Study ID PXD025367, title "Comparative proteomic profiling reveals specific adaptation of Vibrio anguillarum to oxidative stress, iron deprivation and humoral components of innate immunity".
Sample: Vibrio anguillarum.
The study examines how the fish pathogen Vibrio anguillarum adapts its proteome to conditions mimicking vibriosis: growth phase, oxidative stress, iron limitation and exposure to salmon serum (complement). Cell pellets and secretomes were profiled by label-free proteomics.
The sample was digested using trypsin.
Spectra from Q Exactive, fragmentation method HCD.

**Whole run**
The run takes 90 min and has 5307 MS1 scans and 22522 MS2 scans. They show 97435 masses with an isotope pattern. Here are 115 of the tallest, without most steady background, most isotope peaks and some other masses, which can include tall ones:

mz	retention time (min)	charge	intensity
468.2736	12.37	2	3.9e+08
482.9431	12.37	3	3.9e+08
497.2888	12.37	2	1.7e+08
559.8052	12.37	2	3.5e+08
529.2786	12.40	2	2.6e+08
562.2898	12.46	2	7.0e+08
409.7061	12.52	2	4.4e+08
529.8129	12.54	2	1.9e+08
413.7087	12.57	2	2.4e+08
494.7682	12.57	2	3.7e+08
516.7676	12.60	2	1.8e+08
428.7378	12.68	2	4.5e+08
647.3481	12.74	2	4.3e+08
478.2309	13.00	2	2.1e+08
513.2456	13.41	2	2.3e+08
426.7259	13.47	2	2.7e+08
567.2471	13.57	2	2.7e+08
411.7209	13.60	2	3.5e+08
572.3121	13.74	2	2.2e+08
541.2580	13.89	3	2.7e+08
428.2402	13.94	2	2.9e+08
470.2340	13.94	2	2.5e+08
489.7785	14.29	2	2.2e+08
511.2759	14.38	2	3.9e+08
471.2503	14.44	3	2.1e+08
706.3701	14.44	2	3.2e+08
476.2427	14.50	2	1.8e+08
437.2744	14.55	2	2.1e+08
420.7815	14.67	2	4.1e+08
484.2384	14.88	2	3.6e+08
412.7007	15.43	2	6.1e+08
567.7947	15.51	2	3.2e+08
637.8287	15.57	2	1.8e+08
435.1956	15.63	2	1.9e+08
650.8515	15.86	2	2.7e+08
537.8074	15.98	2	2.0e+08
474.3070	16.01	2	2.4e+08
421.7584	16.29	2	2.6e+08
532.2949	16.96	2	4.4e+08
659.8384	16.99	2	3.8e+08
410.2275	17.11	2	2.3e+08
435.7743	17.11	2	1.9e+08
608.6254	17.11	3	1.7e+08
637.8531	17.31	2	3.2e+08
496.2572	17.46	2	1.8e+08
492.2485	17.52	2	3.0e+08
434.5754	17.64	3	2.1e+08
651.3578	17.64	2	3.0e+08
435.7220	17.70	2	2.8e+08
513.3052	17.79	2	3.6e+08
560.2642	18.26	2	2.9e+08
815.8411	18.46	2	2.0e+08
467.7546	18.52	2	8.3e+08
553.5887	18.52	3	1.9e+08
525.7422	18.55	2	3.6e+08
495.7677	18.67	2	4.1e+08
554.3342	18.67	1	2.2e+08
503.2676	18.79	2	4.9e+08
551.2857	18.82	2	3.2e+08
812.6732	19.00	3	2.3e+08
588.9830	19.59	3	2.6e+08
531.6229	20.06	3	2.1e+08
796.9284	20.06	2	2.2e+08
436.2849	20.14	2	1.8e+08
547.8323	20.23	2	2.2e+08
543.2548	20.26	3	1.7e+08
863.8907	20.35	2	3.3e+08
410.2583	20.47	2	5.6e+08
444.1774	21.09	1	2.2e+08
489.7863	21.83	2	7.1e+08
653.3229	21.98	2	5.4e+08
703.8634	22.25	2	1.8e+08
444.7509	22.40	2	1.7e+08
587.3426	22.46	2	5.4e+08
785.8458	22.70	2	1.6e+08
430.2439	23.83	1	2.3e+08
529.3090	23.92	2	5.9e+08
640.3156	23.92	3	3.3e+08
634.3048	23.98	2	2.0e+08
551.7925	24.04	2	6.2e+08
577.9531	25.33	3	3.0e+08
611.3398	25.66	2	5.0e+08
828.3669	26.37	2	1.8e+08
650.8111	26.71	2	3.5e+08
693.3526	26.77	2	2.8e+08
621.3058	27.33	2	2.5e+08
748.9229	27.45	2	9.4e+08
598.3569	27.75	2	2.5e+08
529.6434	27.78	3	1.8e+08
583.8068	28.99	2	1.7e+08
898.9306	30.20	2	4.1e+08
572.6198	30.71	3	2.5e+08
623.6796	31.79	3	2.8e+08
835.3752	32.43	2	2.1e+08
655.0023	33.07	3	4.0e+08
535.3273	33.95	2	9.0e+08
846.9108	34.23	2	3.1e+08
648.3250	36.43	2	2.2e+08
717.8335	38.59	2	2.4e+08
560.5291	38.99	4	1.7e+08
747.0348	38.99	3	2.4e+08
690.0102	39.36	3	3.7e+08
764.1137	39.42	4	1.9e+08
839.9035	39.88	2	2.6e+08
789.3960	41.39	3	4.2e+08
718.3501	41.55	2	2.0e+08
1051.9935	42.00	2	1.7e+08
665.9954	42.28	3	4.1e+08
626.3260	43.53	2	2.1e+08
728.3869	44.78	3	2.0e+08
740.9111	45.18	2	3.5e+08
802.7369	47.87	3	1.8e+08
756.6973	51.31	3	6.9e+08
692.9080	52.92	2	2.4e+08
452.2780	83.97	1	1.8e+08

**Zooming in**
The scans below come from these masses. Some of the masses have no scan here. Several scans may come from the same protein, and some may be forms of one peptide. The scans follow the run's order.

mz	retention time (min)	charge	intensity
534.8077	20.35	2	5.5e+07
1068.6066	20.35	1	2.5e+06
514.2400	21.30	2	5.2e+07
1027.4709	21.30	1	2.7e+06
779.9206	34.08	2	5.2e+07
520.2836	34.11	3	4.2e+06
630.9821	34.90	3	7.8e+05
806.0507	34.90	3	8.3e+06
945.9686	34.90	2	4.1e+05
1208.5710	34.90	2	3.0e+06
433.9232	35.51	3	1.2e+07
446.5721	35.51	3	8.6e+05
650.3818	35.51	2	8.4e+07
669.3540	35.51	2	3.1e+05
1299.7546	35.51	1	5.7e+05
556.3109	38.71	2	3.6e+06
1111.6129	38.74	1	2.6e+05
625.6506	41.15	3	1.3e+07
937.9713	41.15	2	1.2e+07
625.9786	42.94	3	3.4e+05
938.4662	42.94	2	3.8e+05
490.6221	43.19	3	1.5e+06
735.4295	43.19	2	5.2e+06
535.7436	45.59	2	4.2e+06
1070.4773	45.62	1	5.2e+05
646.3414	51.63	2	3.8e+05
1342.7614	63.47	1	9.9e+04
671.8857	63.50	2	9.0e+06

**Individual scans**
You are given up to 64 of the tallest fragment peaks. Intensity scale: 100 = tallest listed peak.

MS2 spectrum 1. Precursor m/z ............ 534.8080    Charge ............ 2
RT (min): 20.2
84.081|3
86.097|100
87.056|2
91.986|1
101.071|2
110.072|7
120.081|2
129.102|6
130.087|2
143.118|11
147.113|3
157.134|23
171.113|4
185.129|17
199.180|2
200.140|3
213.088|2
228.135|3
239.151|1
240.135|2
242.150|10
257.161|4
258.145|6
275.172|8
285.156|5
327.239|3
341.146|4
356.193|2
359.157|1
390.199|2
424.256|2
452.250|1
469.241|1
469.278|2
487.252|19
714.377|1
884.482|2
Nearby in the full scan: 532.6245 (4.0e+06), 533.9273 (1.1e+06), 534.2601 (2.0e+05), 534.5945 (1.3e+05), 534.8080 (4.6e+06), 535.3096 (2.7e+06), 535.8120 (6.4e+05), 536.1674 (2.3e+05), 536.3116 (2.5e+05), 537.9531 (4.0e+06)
Peak labels: y1 at 147.113 | y2 at 275.172 | y3 at 390.199 | y4 at 487.252 | y6 at 714.377 | y8 at 884.482 | b2 at 185.129 | b3 at 242.150 | b5 at 469.278 | y1-H2O at 129.102 | y1-NH3 at 130.087 | y2-H2O at 257.161 | y2-NH3 at 258.145 | y4-H2O at 469.241 | b5-NH3 at 452.250 | a2 at 157.134 | GI-CO internal at 143.118 | GI internal at 171.113 | IN-CO internal at 200.140 | PD internal at 213.088 | IN internal at 228.135 | GIN internal at 285.156 | PDQ internal at 341.146 | AGIN internal at 356.193 | imm K-NH3 at 84.081 | imm L/I at 86.097 | imm N at 87.056 | imm Q at 101.071
Peptide candidates:
1. IAGINIPDQK (very strong)

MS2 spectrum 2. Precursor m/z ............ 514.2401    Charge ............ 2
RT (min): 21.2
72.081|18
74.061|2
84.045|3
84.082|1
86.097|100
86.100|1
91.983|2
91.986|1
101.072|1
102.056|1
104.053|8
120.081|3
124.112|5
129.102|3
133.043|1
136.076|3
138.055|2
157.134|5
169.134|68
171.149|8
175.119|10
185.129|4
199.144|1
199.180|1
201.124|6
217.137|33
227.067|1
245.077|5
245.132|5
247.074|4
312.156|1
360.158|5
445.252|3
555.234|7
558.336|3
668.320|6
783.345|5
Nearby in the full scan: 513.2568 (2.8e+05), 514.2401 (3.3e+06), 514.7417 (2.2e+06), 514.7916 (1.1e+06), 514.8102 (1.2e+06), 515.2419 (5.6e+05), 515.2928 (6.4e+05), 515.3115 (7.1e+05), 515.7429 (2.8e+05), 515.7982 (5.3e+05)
Peak labels: y1 at 175.119 | y4 at 555.234 | y5 at 668.320 | y6 at 783.345 | b2 at 245.132 | b3 at 360.158 | a2 at 217.137 | MD internal at 247.074 | imm L/I at 86.097 | imm M at 104.053 | imm C(cam) at 133.043 | imm Y at 136.076
Peptide candidates:
1. LMDLGC[Carbamidomethyl]YR (very strong)

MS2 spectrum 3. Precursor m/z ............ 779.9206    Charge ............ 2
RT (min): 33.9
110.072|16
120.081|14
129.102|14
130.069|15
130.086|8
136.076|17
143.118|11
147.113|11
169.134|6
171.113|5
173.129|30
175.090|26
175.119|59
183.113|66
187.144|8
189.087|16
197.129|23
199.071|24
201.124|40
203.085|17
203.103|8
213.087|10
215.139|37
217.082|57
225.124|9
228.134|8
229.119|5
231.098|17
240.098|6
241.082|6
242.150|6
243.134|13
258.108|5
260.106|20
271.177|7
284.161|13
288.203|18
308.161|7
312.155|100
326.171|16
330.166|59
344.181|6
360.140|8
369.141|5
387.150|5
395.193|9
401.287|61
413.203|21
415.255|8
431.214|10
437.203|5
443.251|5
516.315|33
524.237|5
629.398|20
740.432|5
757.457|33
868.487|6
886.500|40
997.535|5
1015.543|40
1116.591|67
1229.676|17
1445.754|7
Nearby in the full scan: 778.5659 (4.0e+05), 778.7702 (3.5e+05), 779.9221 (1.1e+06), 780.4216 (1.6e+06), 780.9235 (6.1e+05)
Peak labels: y1 at 175.119 | y2 at 288.203 | y3 at 401.287 | y4 at 516.315 | y5 at 629.398 | y6 at 757.457 | y7 at 886.500 | y8 at 1015.543 | y9 at 1116.591 | y10 at 1229.676 | y12 at 1445.754 | b2 at 201.124 | b3 at 330.166 | b4 at 443.251 | y2-NH3 at 271.177 | y6-NH3 at 740.432 | y7-H2O at 868.487 | y8-H2O at 997.535 | b2-H2O at 183.113 | b3-H2O at 312.155 | a2 at 173.129 | a4 at 415.255 | LT-CO internal at 187.144 | SE-CO internal at 189.087 | LT-H2O internal at 197.129 | SE-H2O internal at 199.071 | TE-CO internal at 203.103 | TE-H2O internal at 213.087 | LT internal at 215.139 | SE internal at 217.082 | EL-H2O internal at 225.124 | ID internal at 229.119 | TE internal at 231.098 | EQ-H2O internal at 240.098 | QI internal at 242.150 | EL internal at 243.134 | EQ internal at 258.108 | ELT-H2O internal at 326.171 | ELT internal at 344.181 | TEE internal at 360.140 | EEQ-H2O internal at 369.141 | EEQ internal at 387.150 | SELT internal at 431.214
Peptide candidates:
1. ISELTEEQIDLLR (very strong)

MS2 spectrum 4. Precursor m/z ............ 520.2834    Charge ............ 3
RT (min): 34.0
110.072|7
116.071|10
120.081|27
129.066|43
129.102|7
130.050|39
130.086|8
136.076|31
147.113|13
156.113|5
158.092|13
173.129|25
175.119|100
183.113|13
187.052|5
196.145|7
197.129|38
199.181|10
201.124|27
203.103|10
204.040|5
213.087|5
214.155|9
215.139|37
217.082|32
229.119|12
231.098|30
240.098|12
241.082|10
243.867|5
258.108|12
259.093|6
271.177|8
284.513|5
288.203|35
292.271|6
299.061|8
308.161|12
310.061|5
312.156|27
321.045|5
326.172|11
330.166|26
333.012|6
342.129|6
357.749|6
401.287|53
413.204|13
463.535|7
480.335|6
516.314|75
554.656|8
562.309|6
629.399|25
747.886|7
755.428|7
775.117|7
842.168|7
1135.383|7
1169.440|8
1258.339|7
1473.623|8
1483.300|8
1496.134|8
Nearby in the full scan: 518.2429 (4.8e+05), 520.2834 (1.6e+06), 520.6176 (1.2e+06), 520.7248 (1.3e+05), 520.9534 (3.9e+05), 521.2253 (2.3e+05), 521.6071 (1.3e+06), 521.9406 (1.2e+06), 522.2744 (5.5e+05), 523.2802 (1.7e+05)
The same neutral mass as scan 3, at another charge and at about the same time. The peaks in common include scan 3's b2, b3, y1, y2, y3, y4 and y5.
Peak labels: y1 at 175.119 | y2 at 288.203 | y3 at 401.287 | y4 at 516.314 | y5 at 629.399 | b2 at 201.124 | b3 at 330.166 | y1-NH3 at 158.092 | y2-NH3 at 271.177 | b2-H2O at 183.113 | b3-H2O at 312.156 | a2 at 173.129 | LT-H2O internal at 197.129 | TE-CO internal at 203.103 | TE-H2O internal at 213.087 | LT internal at 215.139 | SE internal at 217.082 | ID internal at 229.119 | TE internal at 231.098 | EQ-H2O internal at 240.098 | EE-H2O internal at 241.082 | EQ internal at 258.108 | EE internal at 259.093
Peptide candidates:
1. ISELTEEQIDLLR (very strong)

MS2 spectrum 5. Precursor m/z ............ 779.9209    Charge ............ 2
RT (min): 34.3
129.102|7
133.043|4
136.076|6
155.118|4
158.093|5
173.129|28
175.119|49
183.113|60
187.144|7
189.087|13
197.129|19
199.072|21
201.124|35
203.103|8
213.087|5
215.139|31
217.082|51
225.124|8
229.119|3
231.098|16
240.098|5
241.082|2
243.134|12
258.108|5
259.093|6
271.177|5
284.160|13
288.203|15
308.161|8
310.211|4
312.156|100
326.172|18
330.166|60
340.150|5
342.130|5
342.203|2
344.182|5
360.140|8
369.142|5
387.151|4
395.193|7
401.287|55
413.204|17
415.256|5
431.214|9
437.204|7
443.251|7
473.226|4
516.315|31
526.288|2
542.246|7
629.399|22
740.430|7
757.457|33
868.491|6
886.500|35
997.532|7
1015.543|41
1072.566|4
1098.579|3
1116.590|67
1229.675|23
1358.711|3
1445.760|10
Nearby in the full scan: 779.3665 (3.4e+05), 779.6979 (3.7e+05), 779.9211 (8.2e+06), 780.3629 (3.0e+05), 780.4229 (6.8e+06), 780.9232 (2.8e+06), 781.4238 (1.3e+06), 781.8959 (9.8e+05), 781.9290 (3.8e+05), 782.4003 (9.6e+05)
Same precursor as scan 3 and at about the same time. Shared peaks include scan 3's y4, y5, y6, y7, y8, y9, y10 and y12.
Peak labels: y1 at 175.119 | y2 at 288.203 | y3 at 401.287 | y4 at 516.315 | y5 at 629.399 | y6 at 757.457 | y7 at 886.500 | y8 at 1015.543 | y9 at 1116.590 | y10 at 1229.675 | y11 at 1358.711 | y12 at 1445.760 | b2 at 201.124 | b3 at 330.166 | b4 at 443.251 | y1-NH3 at 158.093 | y2-NH3 at 271.177 | y6-NH3 at 740.430 | y7-H2O at 868.491 | y8-H2O at 997.532 | y9-H2O at 1098.579 | b2-H2O at 183.113 | b3-H2O at 312.156 | b5-H2O at 526.288 | a2 at 173.129 | a4 at 415.256 | LT-CO internal at 187.144 | SE-CO internal at 189.087 | LT-H2O internal at 197.129 | SE-H2O internal at 199.072 | TE-CO internal at 203.103 | TE-H2O internal at 213.087 | LT internal at 215.139 | SE internal at 217.082 | EL-H2O internal at 225.124 | ID internal at 229.119 | TE internal at 231.098 | EQ-H2O internal at 240.098 | EE-H2O internal at 241.082 | EL internal at 243.134 | EQ internal at 258.108 | EE internal at 259.093 | ELT-H2O internal at 326.172 | TEE-H2O internal at 342.130 | IDL internal at 342.203 | ELT internal at 344.182 | TEE internal at 360.140 | EEQ-H2O internal at 369.142 | EEQ internal at 387.151 | SELT internal at 431.214 | ELTE internal at 473.226
Peptide candidates:
1. ISELTEEQIDLLR (very strong)

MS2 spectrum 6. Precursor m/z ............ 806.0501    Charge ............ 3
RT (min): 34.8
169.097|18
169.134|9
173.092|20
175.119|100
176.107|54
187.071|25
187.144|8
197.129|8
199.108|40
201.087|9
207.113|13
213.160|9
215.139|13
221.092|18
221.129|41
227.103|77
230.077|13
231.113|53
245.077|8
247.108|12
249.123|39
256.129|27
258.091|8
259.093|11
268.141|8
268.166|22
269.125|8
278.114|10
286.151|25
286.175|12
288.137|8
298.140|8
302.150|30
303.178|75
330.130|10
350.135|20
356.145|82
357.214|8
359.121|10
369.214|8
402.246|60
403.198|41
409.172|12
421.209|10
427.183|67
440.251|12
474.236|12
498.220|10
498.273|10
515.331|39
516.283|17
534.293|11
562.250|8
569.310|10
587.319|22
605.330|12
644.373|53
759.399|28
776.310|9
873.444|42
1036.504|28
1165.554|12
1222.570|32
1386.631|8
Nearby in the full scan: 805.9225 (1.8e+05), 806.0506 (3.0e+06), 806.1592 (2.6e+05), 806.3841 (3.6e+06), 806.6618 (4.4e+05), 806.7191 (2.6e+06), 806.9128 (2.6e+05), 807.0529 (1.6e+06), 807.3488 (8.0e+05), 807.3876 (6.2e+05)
Peak labels: y1 at 175.119 | y2 at 303.178 | y3 at 402.246 | y4 at 515.331 | y5 at 644.373 | y6 at 759.399 | y7 at 873.444 | y8 at 1036.504 | y9 at 1165.554 | y10 at 1222.570 | b2 at 249.123 | b4 at 421.209 | b5 at 534.293 | b6 at 605.330 | y2-NH3 at 286.151 | b2-H2O at 231.113 | b3-H2O at 302.150 | b4-H2O at 403.198 | b5-H2O at 516.283 | b6-H2O at 587.319 | a2 at 221.129 | AP internal at 169.097 | TA internal at 173.092 | GE internal at 187.071 | TI-CO internal at 187.144 | TI-H2O internal at 197.129 | PE-CO internal at 199.108 | EA internal at 201.087 | LV internal at 213.160 | TI internal at 215.139 | YG internal at 221.092 | PE internal at 227.103 | ND internal at 230.077 | DE internal at 245.077 | EE internal at 259.093 | ATI-H2O internal at 268.166 | YN internal at 278.114 | ATI internal at 286.175 | APE internal at 298.140 | EEA internal at 330.130 | YGE internal at 350.135 | PEE internal at 356.145 | ATIA internal at 357.214 | NDE internal at 359.121 | APEE internal at 427.183
Peptide candidates:
1. FTATIAPEEAYGEYNDELVQR (very strong)

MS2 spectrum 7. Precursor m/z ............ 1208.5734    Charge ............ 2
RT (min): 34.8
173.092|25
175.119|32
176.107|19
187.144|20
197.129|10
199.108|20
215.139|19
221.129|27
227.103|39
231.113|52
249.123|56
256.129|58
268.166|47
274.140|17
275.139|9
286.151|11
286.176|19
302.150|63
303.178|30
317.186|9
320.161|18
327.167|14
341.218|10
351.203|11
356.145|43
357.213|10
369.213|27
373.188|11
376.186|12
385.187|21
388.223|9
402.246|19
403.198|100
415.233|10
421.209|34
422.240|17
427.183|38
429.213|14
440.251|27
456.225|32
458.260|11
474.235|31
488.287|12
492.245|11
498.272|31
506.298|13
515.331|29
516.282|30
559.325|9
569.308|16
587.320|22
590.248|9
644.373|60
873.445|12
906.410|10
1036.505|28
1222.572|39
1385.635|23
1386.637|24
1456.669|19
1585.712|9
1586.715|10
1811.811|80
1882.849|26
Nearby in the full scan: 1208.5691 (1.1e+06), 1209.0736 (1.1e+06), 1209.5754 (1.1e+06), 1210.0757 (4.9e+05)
The same neutral mass as scan 6, in a different charge state and at about the same time. The peaks in common include that scan's y1, y2, y3, y4, y5, y7, y8 and y10.
Peak labels: y1 at 175.119 | y2 at 303.178 | y3 at 402.246 | y4 at 515.331 | y5 at 644.373 | y7 at 873.445 | y8 at 1036.505 | y10 at 1222.572 | y11 at 1385.635 | y12 at 1456.669 | y13 at 1585.712 | y15 at 1811.811 | y15²⁺ at 906.410 | y16 at 1882.849 | b2 at 249.123 | b3 at 320.161 | b4 at 421.209 | y2-NH3 at 286.151 | b2-H2O at 231.113 | b3-H2O at 302.150 | b4-H2O at 403.198 | b5-H2O at 516.282 | b6-H2O at 587.320 | a2 at 221.129 | TA internal at 173.092 | TI-CO internal at 187.144 | TI-H2O internal at 197.129 | PE-CO internal at 199.108 | TI internal at 215.139 | PE internal at 227.103 | TAT-H2O internal at 256.129 | ATI-H2O internal at 268.166 | TAT internal at 274.140 | ATI internal at 286.176 | LVQ internal at 341.218 | PEE internal at 356.145 | ATIA internal at 357.213 | APEE internal at 427.183 | PEEAY internal at 590.248 | y11 M+1 at 1386.637 | y13 M+1 at 1586.715
Peptide candidates:
1. FTATIAPEEAYGEYNDELVQR (very strong)

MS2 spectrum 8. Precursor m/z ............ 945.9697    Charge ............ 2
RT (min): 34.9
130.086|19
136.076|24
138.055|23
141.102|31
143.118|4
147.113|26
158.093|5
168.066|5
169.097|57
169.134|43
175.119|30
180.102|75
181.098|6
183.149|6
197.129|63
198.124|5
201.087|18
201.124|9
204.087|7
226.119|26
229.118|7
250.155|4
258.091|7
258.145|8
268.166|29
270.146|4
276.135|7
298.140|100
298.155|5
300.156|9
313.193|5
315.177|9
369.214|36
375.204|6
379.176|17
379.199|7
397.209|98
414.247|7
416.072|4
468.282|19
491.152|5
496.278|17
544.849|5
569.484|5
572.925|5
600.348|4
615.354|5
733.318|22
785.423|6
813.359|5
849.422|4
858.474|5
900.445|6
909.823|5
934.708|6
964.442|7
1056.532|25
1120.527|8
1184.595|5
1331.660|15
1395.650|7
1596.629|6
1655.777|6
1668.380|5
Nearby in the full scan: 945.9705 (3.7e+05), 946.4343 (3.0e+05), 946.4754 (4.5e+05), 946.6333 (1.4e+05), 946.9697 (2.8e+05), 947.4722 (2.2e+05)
Peak labels: y1 at 175.119 | y3 at 379.176 | y7 at 849.422 | y8 at 964.442 | y10 at 1120.527 | y12 at 1395.650 | b2 at 197.129 | b3 at 268.166 | b4 at 397.209 | b5 at 496.278 | y1-NH3 at 158.093 | y3-CH4SO at 315.177 | y4-CH4SO at 414.247 | y8-CH4SO at 900.445 | y10-CH4SO at 1056.532 | y11-CH4SO at 1184.595 | y12-CH4SO at 1331.660 | b3-H2O at 250.155 | b4-H2O at 379.199 | a2 at 169.134 | a4 at 369.214 | a5 at 468.282 | PAE internal at 298.140 | AEV internal at 300.156 | VFQ internal at 375.204
Peptide candidates:
1. VPAEVFQGVDEIEVGM[Oxidation]R (very strong)

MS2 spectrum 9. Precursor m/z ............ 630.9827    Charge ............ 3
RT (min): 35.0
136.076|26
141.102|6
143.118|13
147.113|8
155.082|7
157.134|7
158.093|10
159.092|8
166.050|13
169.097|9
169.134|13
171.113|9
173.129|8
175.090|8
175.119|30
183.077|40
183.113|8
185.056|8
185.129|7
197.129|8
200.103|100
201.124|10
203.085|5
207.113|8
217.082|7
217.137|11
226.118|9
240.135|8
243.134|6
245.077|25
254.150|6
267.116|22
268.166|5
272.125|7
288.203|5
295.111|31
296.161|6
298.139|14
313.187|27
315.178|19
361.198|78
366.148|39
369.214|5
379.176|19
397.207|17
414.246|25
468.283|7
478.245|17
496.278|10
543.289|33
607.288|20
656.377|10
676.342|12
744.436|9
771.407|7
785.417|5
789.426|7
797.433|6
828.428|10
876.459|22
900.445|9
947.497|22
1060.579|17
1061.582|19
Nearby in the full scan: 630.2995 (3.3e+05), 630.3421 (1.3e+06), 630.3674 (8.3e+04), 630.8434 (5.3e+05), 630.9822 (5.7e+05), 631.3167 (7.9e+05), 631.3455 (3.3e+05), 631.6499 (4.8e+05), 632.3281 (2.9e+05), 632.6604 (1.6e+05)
Same neutral mass as scan 8, at another charge and at about the same time. Shared peaks include that scan's b2, b3, b4, b5, y1 and y3.
Peak labels: y1 at 175.119 | y3 at 379.176 | y4 at 478.245 | y5 at 607.288 | b2 at 197.129 | b3 at 268.166 | b4 at 397.207 | b5 at 496.278 | b7 at 771.407 | b8 at 828.428 | y1-NH3 at 158.093 | y3-CH4SO at 315.178 | y4-CH4SO at 414.246 | y5-CH4SO at 543.289 | y6-CH4SO at 656.377 | y7-CH4SO at 785.417 | y8-CH4SO at 900.445 | a2 at 169.134 | a4 at 369.214 | a5 at 468.283
Peptide candidates:
1. VPAEVFQGVDEIEVGM[Oxidation]R (very strong)
Probable co-eluting peptide: AQLASLSLDWR, charge 2, m/z 630.34; its peaks: b2 at 200.103 | b3 at 313.187 | y2 at 361.198 | y5 at 676.342 | y6 at 789.426 | y7 at 876.459 | y8 at 947.497 | y9 at 1060.579

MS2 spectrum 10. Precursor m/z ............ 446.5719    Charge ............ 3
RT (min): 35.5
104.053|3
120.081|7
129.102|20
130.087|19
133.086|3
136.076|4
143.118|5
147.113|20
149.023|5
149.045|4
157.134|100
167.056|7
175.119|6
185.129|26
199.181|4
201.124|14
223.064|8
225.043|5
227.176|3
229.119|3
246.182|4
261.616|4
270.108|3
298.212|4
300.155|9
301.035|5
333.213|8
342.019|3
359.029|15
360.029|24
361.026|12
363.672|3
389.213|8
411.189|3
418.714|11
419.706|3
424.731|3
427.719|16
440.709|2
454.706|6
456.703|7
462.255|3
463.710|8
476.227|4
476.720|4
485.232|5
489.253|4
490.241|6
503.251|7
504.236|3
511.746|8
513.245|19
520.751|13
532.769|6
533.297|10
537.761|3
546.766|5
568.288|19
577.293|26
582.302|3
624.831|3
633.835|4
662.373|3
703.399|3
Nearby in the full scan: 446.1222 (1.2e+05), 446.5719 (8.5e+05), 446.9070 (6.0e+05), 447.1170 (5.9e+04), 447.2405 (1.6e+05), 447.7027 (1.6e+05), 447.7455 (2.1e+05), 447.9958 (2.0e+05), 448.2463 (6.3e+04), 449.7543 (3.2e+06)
Peak labels: y1 at 147.113 | y2 at 246.182 | y3 at 333.213 | y4 at 462.255 | y5 at 533.297 | y7 at 703.399 | y9²⁺ at 485.232 | y10²⁺ at 520.751 | y11²⁺ at 577.293 | y12²⁺ at 633.835 | b2 at 185.129 | b3 at 298.212 | y1-H2O at 129.102 | y1-NH3 at 130.087 | y9-H2O²⁺ at 476.227 | y9-NH3²⁺ at 476.720 | y10-H2O²⁺ at 511.746 | y11-H2O²⁺ at 568.288 | y12-H2O²⁺ at 624.831 | a2 at 157.134 | IL-CO internal at 199.181 | IL internal at 227.176
Peptide candidates:
1. AILADLGIAESVK plus a calcium ion in place of two protons (+37.947 Da), site not determined (strong)

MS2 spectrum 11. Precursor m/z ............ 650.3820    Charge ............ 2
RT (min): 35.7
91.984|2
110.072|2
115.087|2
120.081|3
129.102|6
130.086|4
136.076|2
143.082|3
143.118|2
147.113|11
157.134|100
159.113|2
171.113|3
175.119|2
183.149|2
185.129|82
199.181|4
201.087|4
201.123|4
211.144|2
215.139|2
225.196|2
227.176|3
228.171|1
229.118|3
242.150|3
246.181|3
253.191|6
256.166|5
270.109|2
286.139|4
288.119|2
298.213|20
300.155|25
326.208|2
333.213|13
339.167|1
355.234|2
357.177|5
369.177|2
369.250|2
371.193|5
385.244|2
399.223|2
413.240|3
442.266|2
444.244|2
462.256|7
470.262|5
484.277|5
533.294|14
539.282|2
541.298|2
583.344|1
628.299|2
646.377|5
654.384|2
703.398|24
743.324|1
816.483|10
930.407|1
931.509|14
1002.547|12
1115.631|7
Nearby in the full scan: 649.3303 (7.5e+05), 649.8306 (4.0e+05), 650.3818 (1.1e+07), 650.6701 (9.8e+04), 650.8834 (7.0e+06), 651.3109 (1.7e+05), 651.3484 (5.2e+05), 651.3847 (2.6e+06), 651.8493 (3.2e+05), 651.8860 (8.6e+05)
Compared with scan 10, the neutral mass is about 37.94 Da lighter. The peaks in common include that scan's b2, b3, y1, y2, y3, y4, y5 and y7.
Peak labels: y1 at 147.113 | y2 at 246.181 | y3 at 333.213 | y4 at 462.256 | y5 at 533.294 | y6 at 646.377 | y7 at 703.398 | y8 at 816.483 | y9 at 931.509 | y10 at 1002.547 | y11 at 1115.631 | b2 at 185.129 | b3 at 298.213 | b4 at 369.250 | b5 at 484.277 | b7 at 654.384 | y1-H2O at 129.102 | y1-NH3 at 130.086 | y2-H2O at 228.171 | y4-H2O at 444.244 | a2 at 157.134 | LG-CO internal at 143.118 | LG internal at 171.113 | IL-CO internal at 199.181 | AE internal at 201.087 | DL-CO internal at 201.123 | IL internal at 227.176 | DL internal at 229.118 | GIA internal at 242.150 | AES-H2O internal at 270.109 | DLG internal at 286.139 | AES internal at 288.119 | LAD internal at 300.155 | LGIA internal at 355.234 | ADLG internal at 357.177 | GIAE internal at 371.193 | DLGI internal at 399.223 | ILAD internal at 413.240
Peptide candidates:
1. AILADLGIAESVK (very strong)

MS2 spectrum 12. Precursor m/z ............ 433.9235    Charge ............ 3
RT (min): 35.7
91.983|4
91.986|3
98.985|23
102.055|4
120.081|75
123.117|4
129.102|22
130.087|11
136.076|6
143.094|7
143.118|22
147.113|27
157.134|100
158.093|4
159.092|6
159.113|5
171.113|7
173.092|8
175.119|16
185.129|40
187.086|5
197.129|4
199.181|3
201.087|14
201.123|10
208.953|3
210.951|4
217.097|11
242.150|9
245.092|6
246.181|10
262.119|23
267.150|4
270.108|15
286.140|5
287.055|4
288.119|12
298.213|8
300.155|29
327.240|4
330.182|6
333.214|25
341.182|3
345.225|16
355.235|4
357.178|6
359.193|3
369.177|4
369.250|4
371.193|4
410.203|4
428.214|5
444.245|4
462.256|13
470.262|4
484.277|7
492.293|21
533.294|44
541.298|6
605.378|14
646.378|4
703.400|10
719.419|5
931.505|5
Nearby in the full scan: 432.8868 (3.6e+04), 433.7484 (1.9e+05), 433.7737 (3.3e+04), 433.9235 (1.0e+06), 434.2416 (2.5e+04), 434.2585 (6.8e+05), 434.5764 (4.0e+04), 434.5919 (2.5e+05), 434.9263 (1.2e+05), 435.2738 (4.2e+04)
The same neutral mass as scan 11, at another charge and at about the same time. Recurring here: scan 11's y1, y2, y3, y4, y5, y6, y7 and y9.
Peak labels: y1 at 147.113 | y2 at 246.181 | y3 at 333.214 | y4 at 462.256 | y5 at 533.294 | y5²⁺ at 267.150 | y6 at 646.378 | y7 at 703.400 | y9 at 931.505 | b2 at 185.129 | b3 at 298.213 | b4 at 369.250 | b5 at 484.277 | y1-H2O at 129.102 | y1-NH3 at 130.087 | y4-H2O at 444.245 | a2 at 157.134 | GIA internal at 242.150 | AES-H2O internal at 270.108 | DLG internal at 286.140 | AES internal at 288.119 | LAD internal at 300.155 | LGIA internal at 355.235 | ADLG internal at 357.178 | GIAE internal at 371.193 | imm E at 102.055
Peptide candidates:
1. AILADLGIAESVK (very strong)

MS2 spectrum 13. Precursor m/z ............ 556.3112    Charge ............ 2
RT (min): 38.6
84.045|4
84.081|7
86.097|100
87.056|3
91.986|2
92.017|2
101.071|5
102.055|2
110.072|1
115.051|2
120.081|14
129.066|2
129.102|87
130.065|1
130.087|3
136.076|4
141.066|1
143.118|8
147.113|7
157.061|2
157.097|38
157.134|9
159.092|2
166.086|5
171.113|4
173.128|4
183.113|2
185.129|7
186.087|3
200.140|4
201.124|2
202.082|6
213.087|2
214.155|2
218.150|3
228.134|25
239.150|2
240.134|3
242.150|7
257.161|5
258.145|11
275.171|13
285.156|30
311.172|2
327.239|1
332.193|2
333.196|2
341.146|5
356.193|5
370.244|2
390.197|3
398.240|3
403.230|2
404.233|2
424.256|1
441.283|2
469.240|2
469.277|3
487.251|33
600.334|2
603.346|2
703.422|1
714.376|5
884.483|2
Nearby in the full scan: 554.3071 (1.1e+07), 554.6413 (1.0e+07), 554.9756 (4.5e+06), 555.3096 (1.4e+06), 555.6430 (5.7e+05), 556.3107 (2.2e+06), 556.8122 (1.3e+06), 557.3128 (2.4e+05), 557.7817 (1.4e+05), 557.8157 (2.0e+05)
Compared with scan 1, this peptide measures about 43.01 Da heavier. Recurring here: that scan's y1, y2, y3, y4, y6 and y8. Shifted by that mass: that scan's b2 to 228.134, b3 to 285.156.
Peak labels: y1 at 147.113 | y2 at 275.171 | y3 at 390.197 | y4 at 487.251 | y5 at 600.334 | y6 at 714.376 | y8 at 884.483 | b1 at 157.097 | b2 at 228.134 | b3 at 285.156 | b4 at 398.240 | y1-NH3 at 130.087 | y2-NH3 at 258.145 | y4-H2O at 469.240 | a1 at 129.102 | a2 at 200.140 | a3 at 257.161 | a4 at 370.244 | AG internal at 129.066 | GI-CO internal at 143.118 | GI internal at 171.113 | PD internal at 213.087 | AGI internal at 242.150 | PDQ internal at 341.146 | AGIN internal at 356.193 | imm Q-NH3 at 84.045 | imm K-NH3 at 84.081 | imm L/I at 86.097 | imm N at 87.056 | imm Q at 101.071
Peptide candidates:
1. [Carbamyl]-IAGINIPDQK (strong)

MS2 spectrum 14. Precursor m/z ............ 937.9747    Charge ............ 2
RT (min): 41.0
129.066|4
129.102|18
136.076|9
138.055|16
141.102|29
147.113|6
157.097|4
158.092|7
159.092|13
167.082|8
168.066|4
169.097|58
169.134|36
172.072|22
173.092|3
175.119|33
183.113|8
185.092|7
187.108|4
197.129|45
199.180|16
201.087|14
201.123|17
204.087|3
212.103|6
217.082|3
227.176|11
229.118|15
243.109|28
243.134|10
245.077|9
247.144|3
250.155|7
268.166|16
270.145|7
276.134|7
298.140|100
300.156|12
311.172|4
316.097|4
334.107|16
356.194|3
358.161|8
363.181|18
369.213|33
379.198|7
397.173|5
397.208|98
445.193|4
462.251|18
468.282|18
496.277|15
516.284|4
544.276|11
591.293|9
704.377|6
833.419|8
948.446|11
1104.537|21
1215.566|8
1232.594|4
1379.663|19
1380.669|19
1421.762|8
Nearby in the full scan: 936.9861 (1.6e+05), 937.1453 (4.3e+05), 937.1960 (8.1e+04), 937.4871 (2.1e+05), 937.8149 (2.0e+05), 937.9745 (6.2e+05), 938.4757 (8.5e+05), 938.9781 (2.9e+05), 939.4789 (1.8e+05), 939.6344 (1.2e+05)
Against scan 8, this peptide measures about 15.99 Da lighter. The peaks in common include that scan's b2, b3, b4, b5 and y1. Shifted by that mass: scan 8's y3 to 363.181, y7 to 833.419, y8 to 948.446, y10 to 1104.537, y12 to 1379.663.
Peak labels: y1 at 175.119 | y3 at 363.181 | y4 at 462.251 | y5 at 591.293 | y6 at 704.377 | y7 at 833.419 | y8 at 948.446 | y10 at 1104.537 | y11 at 1232.594 | y12 at 1379.663 | b2 at 197.129 | b3 at 268.166 | b4 at 397.208 | b5 at 496.277 | y1-NH3 at 158.092 | y11-NH3 at 1215.566 | b3-H2O at 250.155 | b4-H2O at 379.198 | a2 at 169.134 | a4 at 369.213 | a5 at 468.282 | PAE internal at 298.140 | AEV internal at 300.156 | DEI internal at 358.161 | PAEVF internal at 544.276 | y12 M+1 at 1380.669
Peptide candidates:
1. VPAEVFQGVDEIEVGMR (very strong)

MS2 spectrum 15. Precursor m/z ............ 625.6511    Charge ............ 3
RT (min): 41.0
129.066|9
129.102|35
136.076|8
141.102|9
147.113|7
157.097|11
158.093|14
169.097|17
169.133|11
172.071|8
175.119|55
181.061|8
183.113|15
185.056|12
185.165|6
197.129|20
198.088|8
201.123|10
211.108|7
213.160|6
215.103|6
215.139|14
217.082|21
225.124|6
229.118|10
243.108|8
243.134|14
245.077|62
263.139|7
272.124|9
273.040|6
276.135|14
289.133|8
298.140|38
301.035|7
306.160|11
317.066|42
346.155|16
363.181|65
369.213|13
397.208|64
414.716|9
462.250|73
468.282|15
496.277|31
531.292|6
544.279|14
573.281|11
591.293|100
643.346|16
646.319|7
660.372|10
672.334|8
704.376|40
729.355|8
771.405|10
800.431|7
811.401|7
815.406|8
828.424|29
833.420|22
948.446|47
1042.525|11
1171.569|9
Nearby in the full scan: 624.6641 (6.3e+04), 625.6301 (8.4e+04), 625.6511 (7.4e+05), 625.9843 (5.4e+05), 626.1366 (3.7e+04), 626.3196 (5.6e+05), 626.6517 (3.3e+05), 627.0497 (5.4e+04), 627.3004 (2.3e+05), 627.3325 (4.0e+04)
The same neutral mass as scan 14, in a different charge state and at about the same time. Recurring here: that scan's b5, y1, y3, y4, y5, y6, y7 and y8.
Peak labels: y1 at 175.119 | y2 at 306.160 | y3 at 363.181 | y4 at 462.250 | y5 at 591.293 | y6 at 704.376 | y7 at 833.420 | y8 at 948.446 | b2 at 197.129 | b4 at 397.208 | b5 at 496.277 | b6 at 643.346 | b7 at 771.405 | b8 at 828.424 | b10 at 1042.525 | b11 at 1171.569 | y1-NH3 at 158.093 | y2-NH3 at 289.133 | y3-NH3 at 346.155 | y5-H2O at 573.281 | y7-H2O at 815.406 | b8-NH3 at 811.401 | a2 at 169.133 | a4 at 369.213 | a5 at 468.282 | a8 at 800.431 | GV-CO internal at 129.102 | PA-CO internal at 141.102 | GV internal at 157.097 | PA internal at 169.097 | EV-CO internal at 201.123 | EV-H2O internal at 211.108 | VD internal at 215.103 | EI-CO internal at 215.139 | DE-CO internal at 217.082 | EI-H2O internal at 225.124 | EV internal at 229.118 | EI internal at 243.134 | DE internal at 245.077 | GVD internal at 272.124 | FQ internal at 276.135 | PAE internal at 298.140 | PAEVF internal at 544.279 | PAEVFQ internal at 672.334
Peptide candidates:
1. VPAEVFQGVDEIEVGMR (very strong)

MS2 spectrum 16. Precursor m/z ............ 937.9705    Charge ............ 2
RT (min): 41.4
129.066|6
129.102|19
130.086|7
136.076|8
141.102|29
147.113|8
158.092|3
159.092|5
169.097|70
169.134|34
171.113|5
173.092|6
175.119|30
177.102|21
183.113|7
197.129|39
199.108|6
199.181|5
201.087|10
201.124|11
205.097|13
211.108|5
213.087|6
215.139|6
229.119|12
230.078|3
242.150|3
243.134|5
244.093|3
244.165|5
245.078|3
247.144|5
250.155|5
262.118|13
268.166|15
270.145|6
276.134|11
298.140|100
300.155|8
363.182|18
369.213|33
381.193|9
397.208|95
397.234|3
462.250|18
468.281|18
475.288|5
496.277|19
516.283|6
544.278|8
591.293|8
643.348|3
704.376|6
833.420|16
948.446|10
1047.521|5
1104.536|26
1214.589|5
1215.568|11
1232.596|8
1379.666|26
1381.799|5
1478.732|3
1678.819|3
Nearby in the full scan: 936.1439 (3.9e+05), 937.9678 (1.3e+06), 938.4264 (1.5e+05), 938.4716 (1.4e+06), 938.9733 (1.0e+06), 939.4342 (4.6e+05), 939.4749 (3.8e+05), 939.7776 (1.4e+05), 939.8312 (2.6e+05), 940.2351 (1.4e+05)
The same neutral mass as scan 15, in a different charge state and at about the same time. Recurring here: scan 15's b6, y1, y3, y4, y5, y6, y7 and y8.
Peak labels: y1 at 175.119 | y3 at 363.182 | y4 at 462.250 | y5 at 591.293 | y6 at 704.376 | y7 at 833.420 | y8 at 948.446 | y9 at 1047.521 | y10 at 1104.536 | y11 at 1232.596 | y12 at 1379.666 | y13 at 1478.732 | y15 at 1678.819 | b2 at 197.129 | b3 at 268.166 | b4 at 397.208 | b5 at 496.277 | b6 at 643.348 | y1-NH3 at 158.092 | y11-H2O at 1214.589 | y11-NH3 at 1215.568 | b3-H2O at 250.155 | a2 at 169.134 | a4 at 369.213 | a5 at 468.281 | PA-CO internal at 141.102 | PA internal at 169.097 | AE-CO internal at 173.092 | AE internal at 201.087 | EV-CO internal at 201.124 | EV-H2O internal at 211.108 | EI-CO internal at 215.139 | EV internal at 229.119 | EI internal at 243.134 | DE internal at 245.078 | VF internal at 247.144 | FQ internal at 276.134 | PAE internal at 298.140 | AEV internal at 300.155 | PAEVF internal at 544.278
Peptide candidates:
1. VPAEVFQGVDEIEVGMR (very strong)

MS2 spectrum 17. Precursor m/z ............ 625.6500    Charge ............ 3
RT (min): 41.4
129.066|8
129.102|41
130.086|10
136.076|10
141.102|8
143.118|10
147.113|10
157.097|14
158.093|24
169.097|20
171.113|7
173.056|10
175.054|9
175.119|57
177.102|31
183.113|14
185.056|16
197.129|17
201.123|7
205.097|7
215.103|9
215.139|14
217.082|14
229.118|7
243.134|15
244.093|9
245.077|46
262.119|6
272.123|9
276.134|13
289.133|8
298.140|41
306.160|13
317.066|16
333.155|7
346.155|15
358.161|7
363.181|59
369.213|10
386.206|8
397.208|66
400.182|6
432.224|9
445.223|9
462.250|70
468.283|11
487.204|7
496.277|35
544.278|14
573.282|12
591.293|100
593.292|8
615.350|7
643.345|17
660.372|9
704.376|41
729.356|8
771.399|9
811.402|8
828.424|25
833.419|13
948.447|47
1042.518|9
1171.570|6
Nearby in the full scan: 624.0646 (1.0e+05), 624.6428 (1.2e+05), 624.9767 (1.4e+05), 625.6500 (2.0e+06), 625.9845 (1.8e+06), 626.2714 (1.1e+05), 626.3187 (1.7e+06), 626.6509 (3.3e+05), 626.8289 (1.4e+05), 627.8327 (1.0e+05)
The same neutral mass as scan 16, at another charge and at about the same time. The peaks in common include scan 16's b6, y1, y3, y4, y5, y6, y7 and y8.
Peak labels: y1 at 175.119 | y2 at 306.160 | y3 at 363.181 | y4 at 462.250 | y5 at 591.293 | y6 at 704.376 | y7 at 833.419 | y8 at 948.447 | b2 at 197.129 | b4 at 397.208 | b5 at 496.277 | b6 at 643.345 | b7 at 771.399 | b8 at 828.424 | b10 at 1042.518 | b11 at 1171.570 | y1-NH3 at 158.093 | y2-NH3 at 289.133 | y3-NH3 at 346.155 | y4-NH3 at 445.223 | y5-H2O at 573.282 | b8-NH3 at 811.402 | a4 at 369.213 | a5 at 468.283 | a6 at 615.350 | GV-CO internal at 129.102 | PA-CO internal at 141.102 | GV internal at 157.097 | PA internal at 169.097 | EV-CO internal at 201.123 | VD internal at 215.103 | EI-CO internal at 215.139 | DE-CO internal at 217.082 | EV internal at 229.118 | EI internal at 243.134 | DE internal at 245.077 | GVD internal at 272.123 | FQ internal at 276.134 | PAE internal at 298.140 | FQG internal at 333.155 | DEI internal at 358.161 | QGVD internal at 400.182 | VFQG internal at 432.224 | DEIE internal at 487.204 | PAEVF internal at 544.278
Peptide candidates:
1. VPAEVFQGVDEIEVGMR (very strong)

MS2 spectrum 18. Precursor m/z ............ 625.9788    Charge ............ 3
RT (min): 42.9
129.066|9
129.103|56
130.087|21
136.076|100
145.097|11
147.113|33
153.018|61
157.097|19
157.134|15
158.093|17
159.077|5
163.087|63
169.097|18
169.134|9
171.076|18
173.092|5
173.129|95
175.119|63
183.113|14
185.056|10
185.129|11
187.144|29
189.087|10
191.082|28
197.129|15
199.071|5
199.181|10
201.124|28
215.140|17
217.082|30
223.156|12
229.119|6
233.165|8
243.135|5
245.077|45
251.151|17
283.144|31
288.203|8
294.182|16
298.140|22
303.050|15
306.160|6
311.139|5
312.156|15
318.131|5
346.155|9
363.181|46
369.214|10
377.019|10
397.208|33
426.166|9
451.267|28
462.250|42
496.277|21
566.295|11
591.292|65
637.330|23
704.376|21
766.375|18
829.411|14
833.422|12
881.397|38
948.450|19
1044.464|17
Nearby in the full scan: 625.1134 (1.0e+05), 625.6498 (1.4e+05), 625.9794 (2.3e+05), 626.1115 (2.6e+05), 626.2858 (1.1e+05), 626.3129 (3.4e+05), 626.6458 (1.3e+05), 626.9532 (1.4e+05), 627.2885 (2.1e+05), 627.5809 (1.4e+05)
Relative to scan 14, this peptide measures about 0.98 Da heavier. The peaks in common include scan 14's b5, y1, y3, y4, y5, y6, y7 and y8.
Peak labels: y1 at 175.119 | y2 at 306.160 | y3 at 363.181 | y4 at 462.250 | y5 at 591.292 | y6 at 704.376 | y7 at 833.422 | y8 at 948.450 | b2 at 197.129 | b4 at 397.208 | b5 at 496.277 | b8 at 829.411 | y1-NH3 at 158.093 | y3-NH3 at 346.155 | a2 at 169.134 | a4 at 369.214 | PAE internal at 298.140
Peptide candidates:
1. VPAEVFQ[Deamidated]GVDEIEVGMR (strong)

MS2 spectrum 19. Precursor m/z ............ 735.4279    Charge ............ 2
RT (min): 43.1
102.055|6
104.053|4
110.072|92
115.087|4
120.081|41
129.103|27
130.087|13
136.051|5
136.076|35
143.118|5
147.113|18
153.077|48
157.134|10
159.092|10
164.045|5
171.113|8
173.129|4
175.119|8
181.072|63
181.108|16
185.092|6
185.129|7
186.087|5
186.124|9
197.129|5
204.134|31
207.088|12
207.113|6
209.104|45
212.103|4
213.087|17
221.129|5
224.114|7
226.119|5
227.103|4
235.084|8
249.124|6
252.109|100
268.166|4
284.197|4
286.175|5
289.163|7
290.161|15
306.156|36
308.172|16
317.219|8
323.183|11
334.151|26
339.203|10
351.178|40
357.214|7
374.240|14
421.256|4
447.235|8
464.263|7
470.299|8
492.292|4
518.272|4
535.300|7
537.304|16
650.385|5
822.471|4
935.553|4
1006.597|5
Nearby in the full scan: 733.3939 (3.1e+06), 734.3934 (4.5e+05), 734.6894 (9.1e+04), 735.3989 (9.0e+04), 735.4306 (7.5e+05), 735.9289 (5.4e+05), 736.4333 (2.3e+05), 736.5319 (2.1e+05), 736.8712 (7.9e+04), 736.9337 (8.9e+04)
Peak labels: y1 at 147.113 | y2 at 204.134 | y3 at 317.219 | y4 at 374.240 | y5 at 537.304 | y6 at 650.385 | y8 at 822.471 | y9 at 935.553 | y10 at 1006.597 | b1 at 181.072 | b2 at 252.109 | b3 at 351.178 | b4 at 464.263 | b5 at 535.300 | y1-H2O at 129.103 | y1-NH3 at 130.087 | y2-H2O at 186.124 | y4-NH3 at 357.214 | a1 at 153.077 | a2 at 224.114 | a3 at 323.183 | AV-CO internal at 143.118 | IA-CO internal at 157.134 | AV internal at 171.113 | IA internal at 185.129 | ALT-H2O internal at 268.166 | AVI internal at 284.197 | ALT internal at 286.175 | imm H at 110.072 | imm Y at 136.076
Peptide candidates:
1. [Carbamyl]-HAVIALTAIYGIGK (strong)

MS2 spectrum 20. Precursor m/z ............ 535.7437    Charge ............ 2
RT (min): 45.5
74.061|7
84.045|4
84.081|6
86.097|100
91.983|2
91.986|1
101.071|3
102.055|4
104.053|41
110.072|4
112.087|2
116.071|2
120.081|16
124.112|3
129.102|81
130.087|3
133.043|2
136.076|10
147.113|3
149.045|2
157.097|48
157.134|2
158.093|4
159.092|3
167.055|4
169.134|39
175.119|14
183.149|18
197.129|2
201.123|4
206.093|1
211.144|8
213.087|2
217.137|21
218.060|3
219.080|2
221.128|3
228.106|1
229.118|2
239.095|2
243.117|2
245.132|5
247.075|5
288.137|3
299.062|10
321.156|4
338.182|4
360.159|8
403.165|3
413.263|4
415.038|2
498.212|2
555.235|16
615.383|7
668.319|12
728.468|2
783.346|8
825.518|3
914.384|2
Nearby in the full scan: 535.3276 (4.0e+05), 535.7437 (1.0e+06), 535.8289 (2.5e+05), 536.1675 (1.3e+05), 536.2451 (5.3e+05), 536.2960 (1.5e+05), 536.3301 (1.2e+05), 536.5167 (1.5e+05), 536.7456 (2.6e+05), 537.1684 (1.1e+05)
Relative to scan 2, this peptide measures about 43.01 Da heavier. Shared peaks include that scan's y1, y4, y5 and y6. Shifted by that mass: that scan's b2 to 288.137, b3 to 403.165.
Peak labels: y1 at 175.119 | y2 at 338.182 | y3 at 498.212 | y4 at 555.235 | y5 at 668.319 | y6 at 783.346 | y7 at 914.384 | b1 at 157.097 | b2 at 288.137 | b3 at 403.165 | y1-NH3 at 158.093 | y2-NH3 at 321.156 | a1 at 129.102 | DL-CO internal at 201.123 | GC[Carbamidomethyl] internal at 218.060 | MD-CO internal at 219.080 | DL internal at 229.118 | MD internal at 247.075 | MDL internal at 360.159 | imm L/I at 86.097 | imm M at 104.053 | imm R-NH3 at 112.087 | imm C(cam) at 133.043 | imm Y at 136.076
Peptide candidates:
1. [Carbamyl]-LMDLGC[Carbamidomethyl]YR (strong)

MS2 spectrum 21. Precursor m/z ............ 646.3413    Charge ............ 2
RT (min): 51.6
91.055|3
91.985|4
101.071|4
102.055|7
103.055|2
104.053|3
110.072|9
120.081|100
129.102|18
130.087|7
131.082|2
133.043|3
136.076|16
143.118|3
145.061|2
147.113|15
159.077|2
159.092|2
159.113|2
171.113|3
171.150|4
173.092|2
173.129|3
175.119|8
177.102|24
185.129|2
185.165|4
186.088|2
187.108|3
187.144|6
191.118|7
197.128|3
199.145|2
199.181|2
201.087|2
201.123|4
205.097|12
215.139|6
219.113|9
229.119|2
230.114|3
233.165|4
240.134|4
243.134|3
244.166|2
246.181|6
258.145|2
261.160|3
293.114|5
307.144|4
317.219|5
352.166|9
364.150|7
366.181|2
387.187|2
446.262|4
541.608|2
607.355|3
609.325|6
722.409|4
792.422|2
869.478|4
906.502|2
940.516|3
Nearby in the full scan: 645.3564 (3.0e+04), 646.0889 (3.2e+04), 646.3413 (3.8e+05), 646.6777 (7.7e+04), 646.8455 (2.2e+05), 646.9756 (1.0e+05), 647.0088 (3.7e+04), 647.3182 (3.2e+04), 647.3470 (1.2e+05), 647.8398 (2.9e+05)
Peak labels: y1 at 147.113 | y2 at 246.181 | y3 at 317.219 | y4 at 446.262 | y5 at 609.325 | y6 at 722.409 | y7 at 869.478 | y8 at 940.516 | b2 at 205.097 | b3 at 352.166 | y1-H2O at 129.102 | y1-NH3 at 130.087 | a2 at 177.102 | AV-CO internal at 143.118 | AV internal at 171.113 | EA-CO internal at 173.092 | FA-CO internal at 191.118 | EA internal at 201.087 | FA internal at 219.113 | FI-CO internal at 233.165 | FI internal at 261.160 | YE internal at 293.114 | YEA internal at 364.150 | FFA internal at 366.181 | imm E at 102.055 | imm F at 120.081 | imm Y at 136.076
Peptide candidates:
1. GFFAFIYEAVK (very strong)

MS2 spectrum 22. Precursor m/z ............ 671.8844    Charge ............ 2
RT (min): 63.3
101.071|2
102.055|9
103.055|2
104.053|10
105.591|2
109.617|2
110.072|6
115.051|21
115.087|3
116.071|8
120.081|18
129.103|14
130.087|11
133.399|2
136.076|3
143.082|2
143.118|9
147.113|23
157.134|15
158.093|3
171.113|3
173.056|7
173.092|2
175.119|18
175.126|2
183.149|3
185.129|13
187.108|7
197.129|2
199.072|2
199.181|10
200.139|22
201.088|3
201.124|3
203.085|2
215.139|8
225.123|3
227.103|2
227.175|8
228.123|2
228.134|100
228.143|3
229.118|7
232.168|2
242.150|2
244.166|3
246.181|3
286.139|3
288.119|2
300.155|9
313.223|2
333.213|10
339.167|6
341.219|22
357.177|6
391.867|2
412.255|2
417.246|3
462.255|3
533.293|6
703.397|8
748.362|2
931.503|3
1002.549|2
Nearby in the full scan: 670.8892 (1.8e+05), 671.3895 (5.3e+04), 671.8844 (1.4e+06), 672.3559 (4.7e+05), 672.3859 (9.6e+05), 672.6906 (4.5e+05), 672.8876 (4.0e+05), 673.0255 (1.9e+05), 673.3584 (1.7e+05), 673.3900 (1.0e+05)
Relative to scan 11, the neutral mass is about 43.00 Da heavier. The peaks in common include that scan's y1, y2, y3, y4, y5, y7, y9 and y10. Moved by the same mass: that scan's b2 to 228.134, b3 to 341.219, b4 to 412.255.
Peak labels: y1 at 147.113 | y2 at 246.181 | y3 at 333.213 | y4 at 462.255 | y5 at 533.293 | y7 at 703.397 | y9 at 931.503 | y10 at 1002.549 | b1 at 115.051 | b2 at 228.134 | b3 at 341.219 | b4 at 412.255 | y1-H2O at 129.103 | y1-NH3 at 130.087 | a2 at 200.139 | a3 at 313.223 | LG-CO internal at 143.118 | LA-CO internal at 157.134 | LG internal at 171.113 | AE-CO internal at 173.092 | LA internal at 185.129 | SV internal at 187.108 | IL-CO internal at 199.181 | AE internal at 201.088 | DL-CO internal at 201.124 | IL internal at 227.175 | DL internal at 229.118 | GIA internal at 242.150 | DLG internal at 286.139 | AES internal at 288.119 | LAD internal at 300.155 | ADLG internal at 357.177 | imm E at 102.055
Peptide candidates:
1. [Carbamyl]-AILADLGIAESVK (strong)

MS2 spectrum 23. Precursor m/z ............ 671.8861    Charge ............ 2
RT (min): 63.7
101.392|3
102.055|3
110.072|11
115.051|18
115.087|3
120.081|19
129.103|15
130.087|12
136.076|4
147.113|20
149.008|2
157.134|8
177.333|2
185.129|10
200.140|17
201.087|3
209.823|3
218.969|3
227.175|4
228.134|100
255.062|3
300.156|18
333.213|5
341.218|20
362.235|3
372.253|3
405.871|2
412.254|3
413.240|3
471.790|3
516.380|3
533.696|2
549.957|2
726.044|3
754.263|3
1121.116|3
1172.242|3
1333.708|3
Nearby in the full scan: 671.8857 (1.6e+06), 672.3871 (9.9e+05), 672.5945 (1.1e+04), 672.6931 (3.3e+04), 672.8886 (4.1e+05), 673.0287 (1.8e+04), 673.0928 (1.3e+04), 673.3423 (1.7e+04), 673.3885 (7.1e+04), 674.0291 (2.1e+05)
Same precursor as scan 22 and at about the same time. The peaks in common include scan 22's b1, b2, b3, b4, y1 and y3.
Peak labels: y1 at 147.113 | y3 at 333.213 | b1 at 115.051 | b2 at 228.134 | b3 at 341.218 | b4 at 412.254 | y1-H2O at 129.103 | y1-NH3 at 130.087 | a2 at 200.140 | LA-CO internal at 157.134 | LA internal at 185.129 | AE internal at 201.087 | IL internal at 227.175 | LAD internal at 300.156 | ILAD internal at 413.240 | imm E at 102.055
Peptide candidates:
1. [Carbamyl]-AILADLGIAESVK (strong)

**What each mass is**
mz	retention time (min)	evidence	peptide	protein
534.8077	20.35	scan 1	IAGINIPDQK	rpsM
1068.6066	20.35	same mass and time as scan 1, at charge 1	IAGINIPDQK	rpsM
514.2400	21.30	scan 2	LMDLGC[Carbamidomethyl]YR	rpsM
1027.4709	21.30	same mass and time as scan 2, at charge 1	LMDLGC[Carbamidomethyl]YR	rpsM
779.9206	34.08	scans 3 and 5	ISELTEEQIDLLR	rpsM
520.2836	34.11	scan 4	ISELTEEQIDLLR	rpsM
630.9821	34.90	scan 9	VPAEVFQGVDEIEVGM[Oxidation]R	slyD
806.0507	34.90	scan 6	FTATIAPEEAYGEYNDELVQR	slyD
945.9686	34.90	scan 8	VPAEVFQGVDEIEVGM[Oxidation]R	slyD
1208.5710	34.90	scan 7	FTATIAPEEAYGEYNDELVQR	slyD
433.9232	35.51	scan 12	AILADLGIAESVK	rpsM
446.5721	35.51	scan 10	AILADLGIAESVK, carrying a calcium ion in place of two protons (+37.947 Da) at an undetermined site	rpsM
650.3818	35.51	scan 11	AILADLGIAESVK	rpsM
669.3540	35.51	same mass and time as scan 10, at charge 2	AILADLGIAESVK, carrying a calcium ion in place of two protons (+37.947 Da) at an undetermined site	rpsM
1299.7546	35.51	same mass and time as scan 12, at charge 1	AILADLGIAESVK	rpsM
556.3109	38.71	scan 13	[Carbamyl]-IAGINIPDQK	rpsM
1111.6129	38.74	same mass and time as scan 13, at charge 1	[Carbamyl]-IAGINIPDQK	rpsM
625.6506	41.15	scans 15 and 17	VPAEVFQGVDEIEVGMR	slyD
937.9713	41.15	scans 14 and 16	VPAEVFQGVDEIEVGMR	slyD
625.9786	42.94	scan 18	VPAEVFQ[Deamidated]GVDEIEVGMR	slyD
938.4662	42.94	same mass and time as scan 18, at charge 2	VPAEVFQ[Deamidated]GVDEIEVGMR	slyD
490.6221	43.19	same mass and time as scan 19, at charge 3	[Carbamyl]-HAVIALTAIYGIGK	rpsM
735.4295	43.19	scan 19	[Carbamyl]-HAVIALTAIYGIGK	rpsM
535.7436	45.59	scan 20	[Carbamyl]-LMDLGC[Carbamidomethyl]YR	rpsM
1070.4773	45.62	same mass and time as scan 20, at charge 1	[Carbamyl]-LMDLGC[Carbamidomethyl]YR	rpsM
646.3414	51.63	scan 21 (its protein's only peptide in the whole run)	GFFAFIYEAVK	argE (rests on one peptide)
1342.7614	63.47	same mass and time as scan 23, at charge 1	[Carbamyl]-AILADLGIAESVK	rpsM
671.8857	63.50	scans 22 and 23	[Carbamyl]-AILADLGIAESVK	rpsM

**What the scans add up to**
- Scans 1, 2, 3, 4, 5, 10, 11, 12, 13, 19, 20, 22 and 23: 5 peptides of Small ribosomal subunit protein uS13 (rpsM, A0A191W6G8). These scans cover residues 4-27, 32-57 and 80-87 of its 118 residues.
- Scans 6, 7, 8, 9, 14, 15, 16, 17 and 18: 2 peptides of Peptidyl-prolyl cis-trans isomerase (slyD, A0A191W6Q6). These scans cover residues 58-95 of its 198 residues.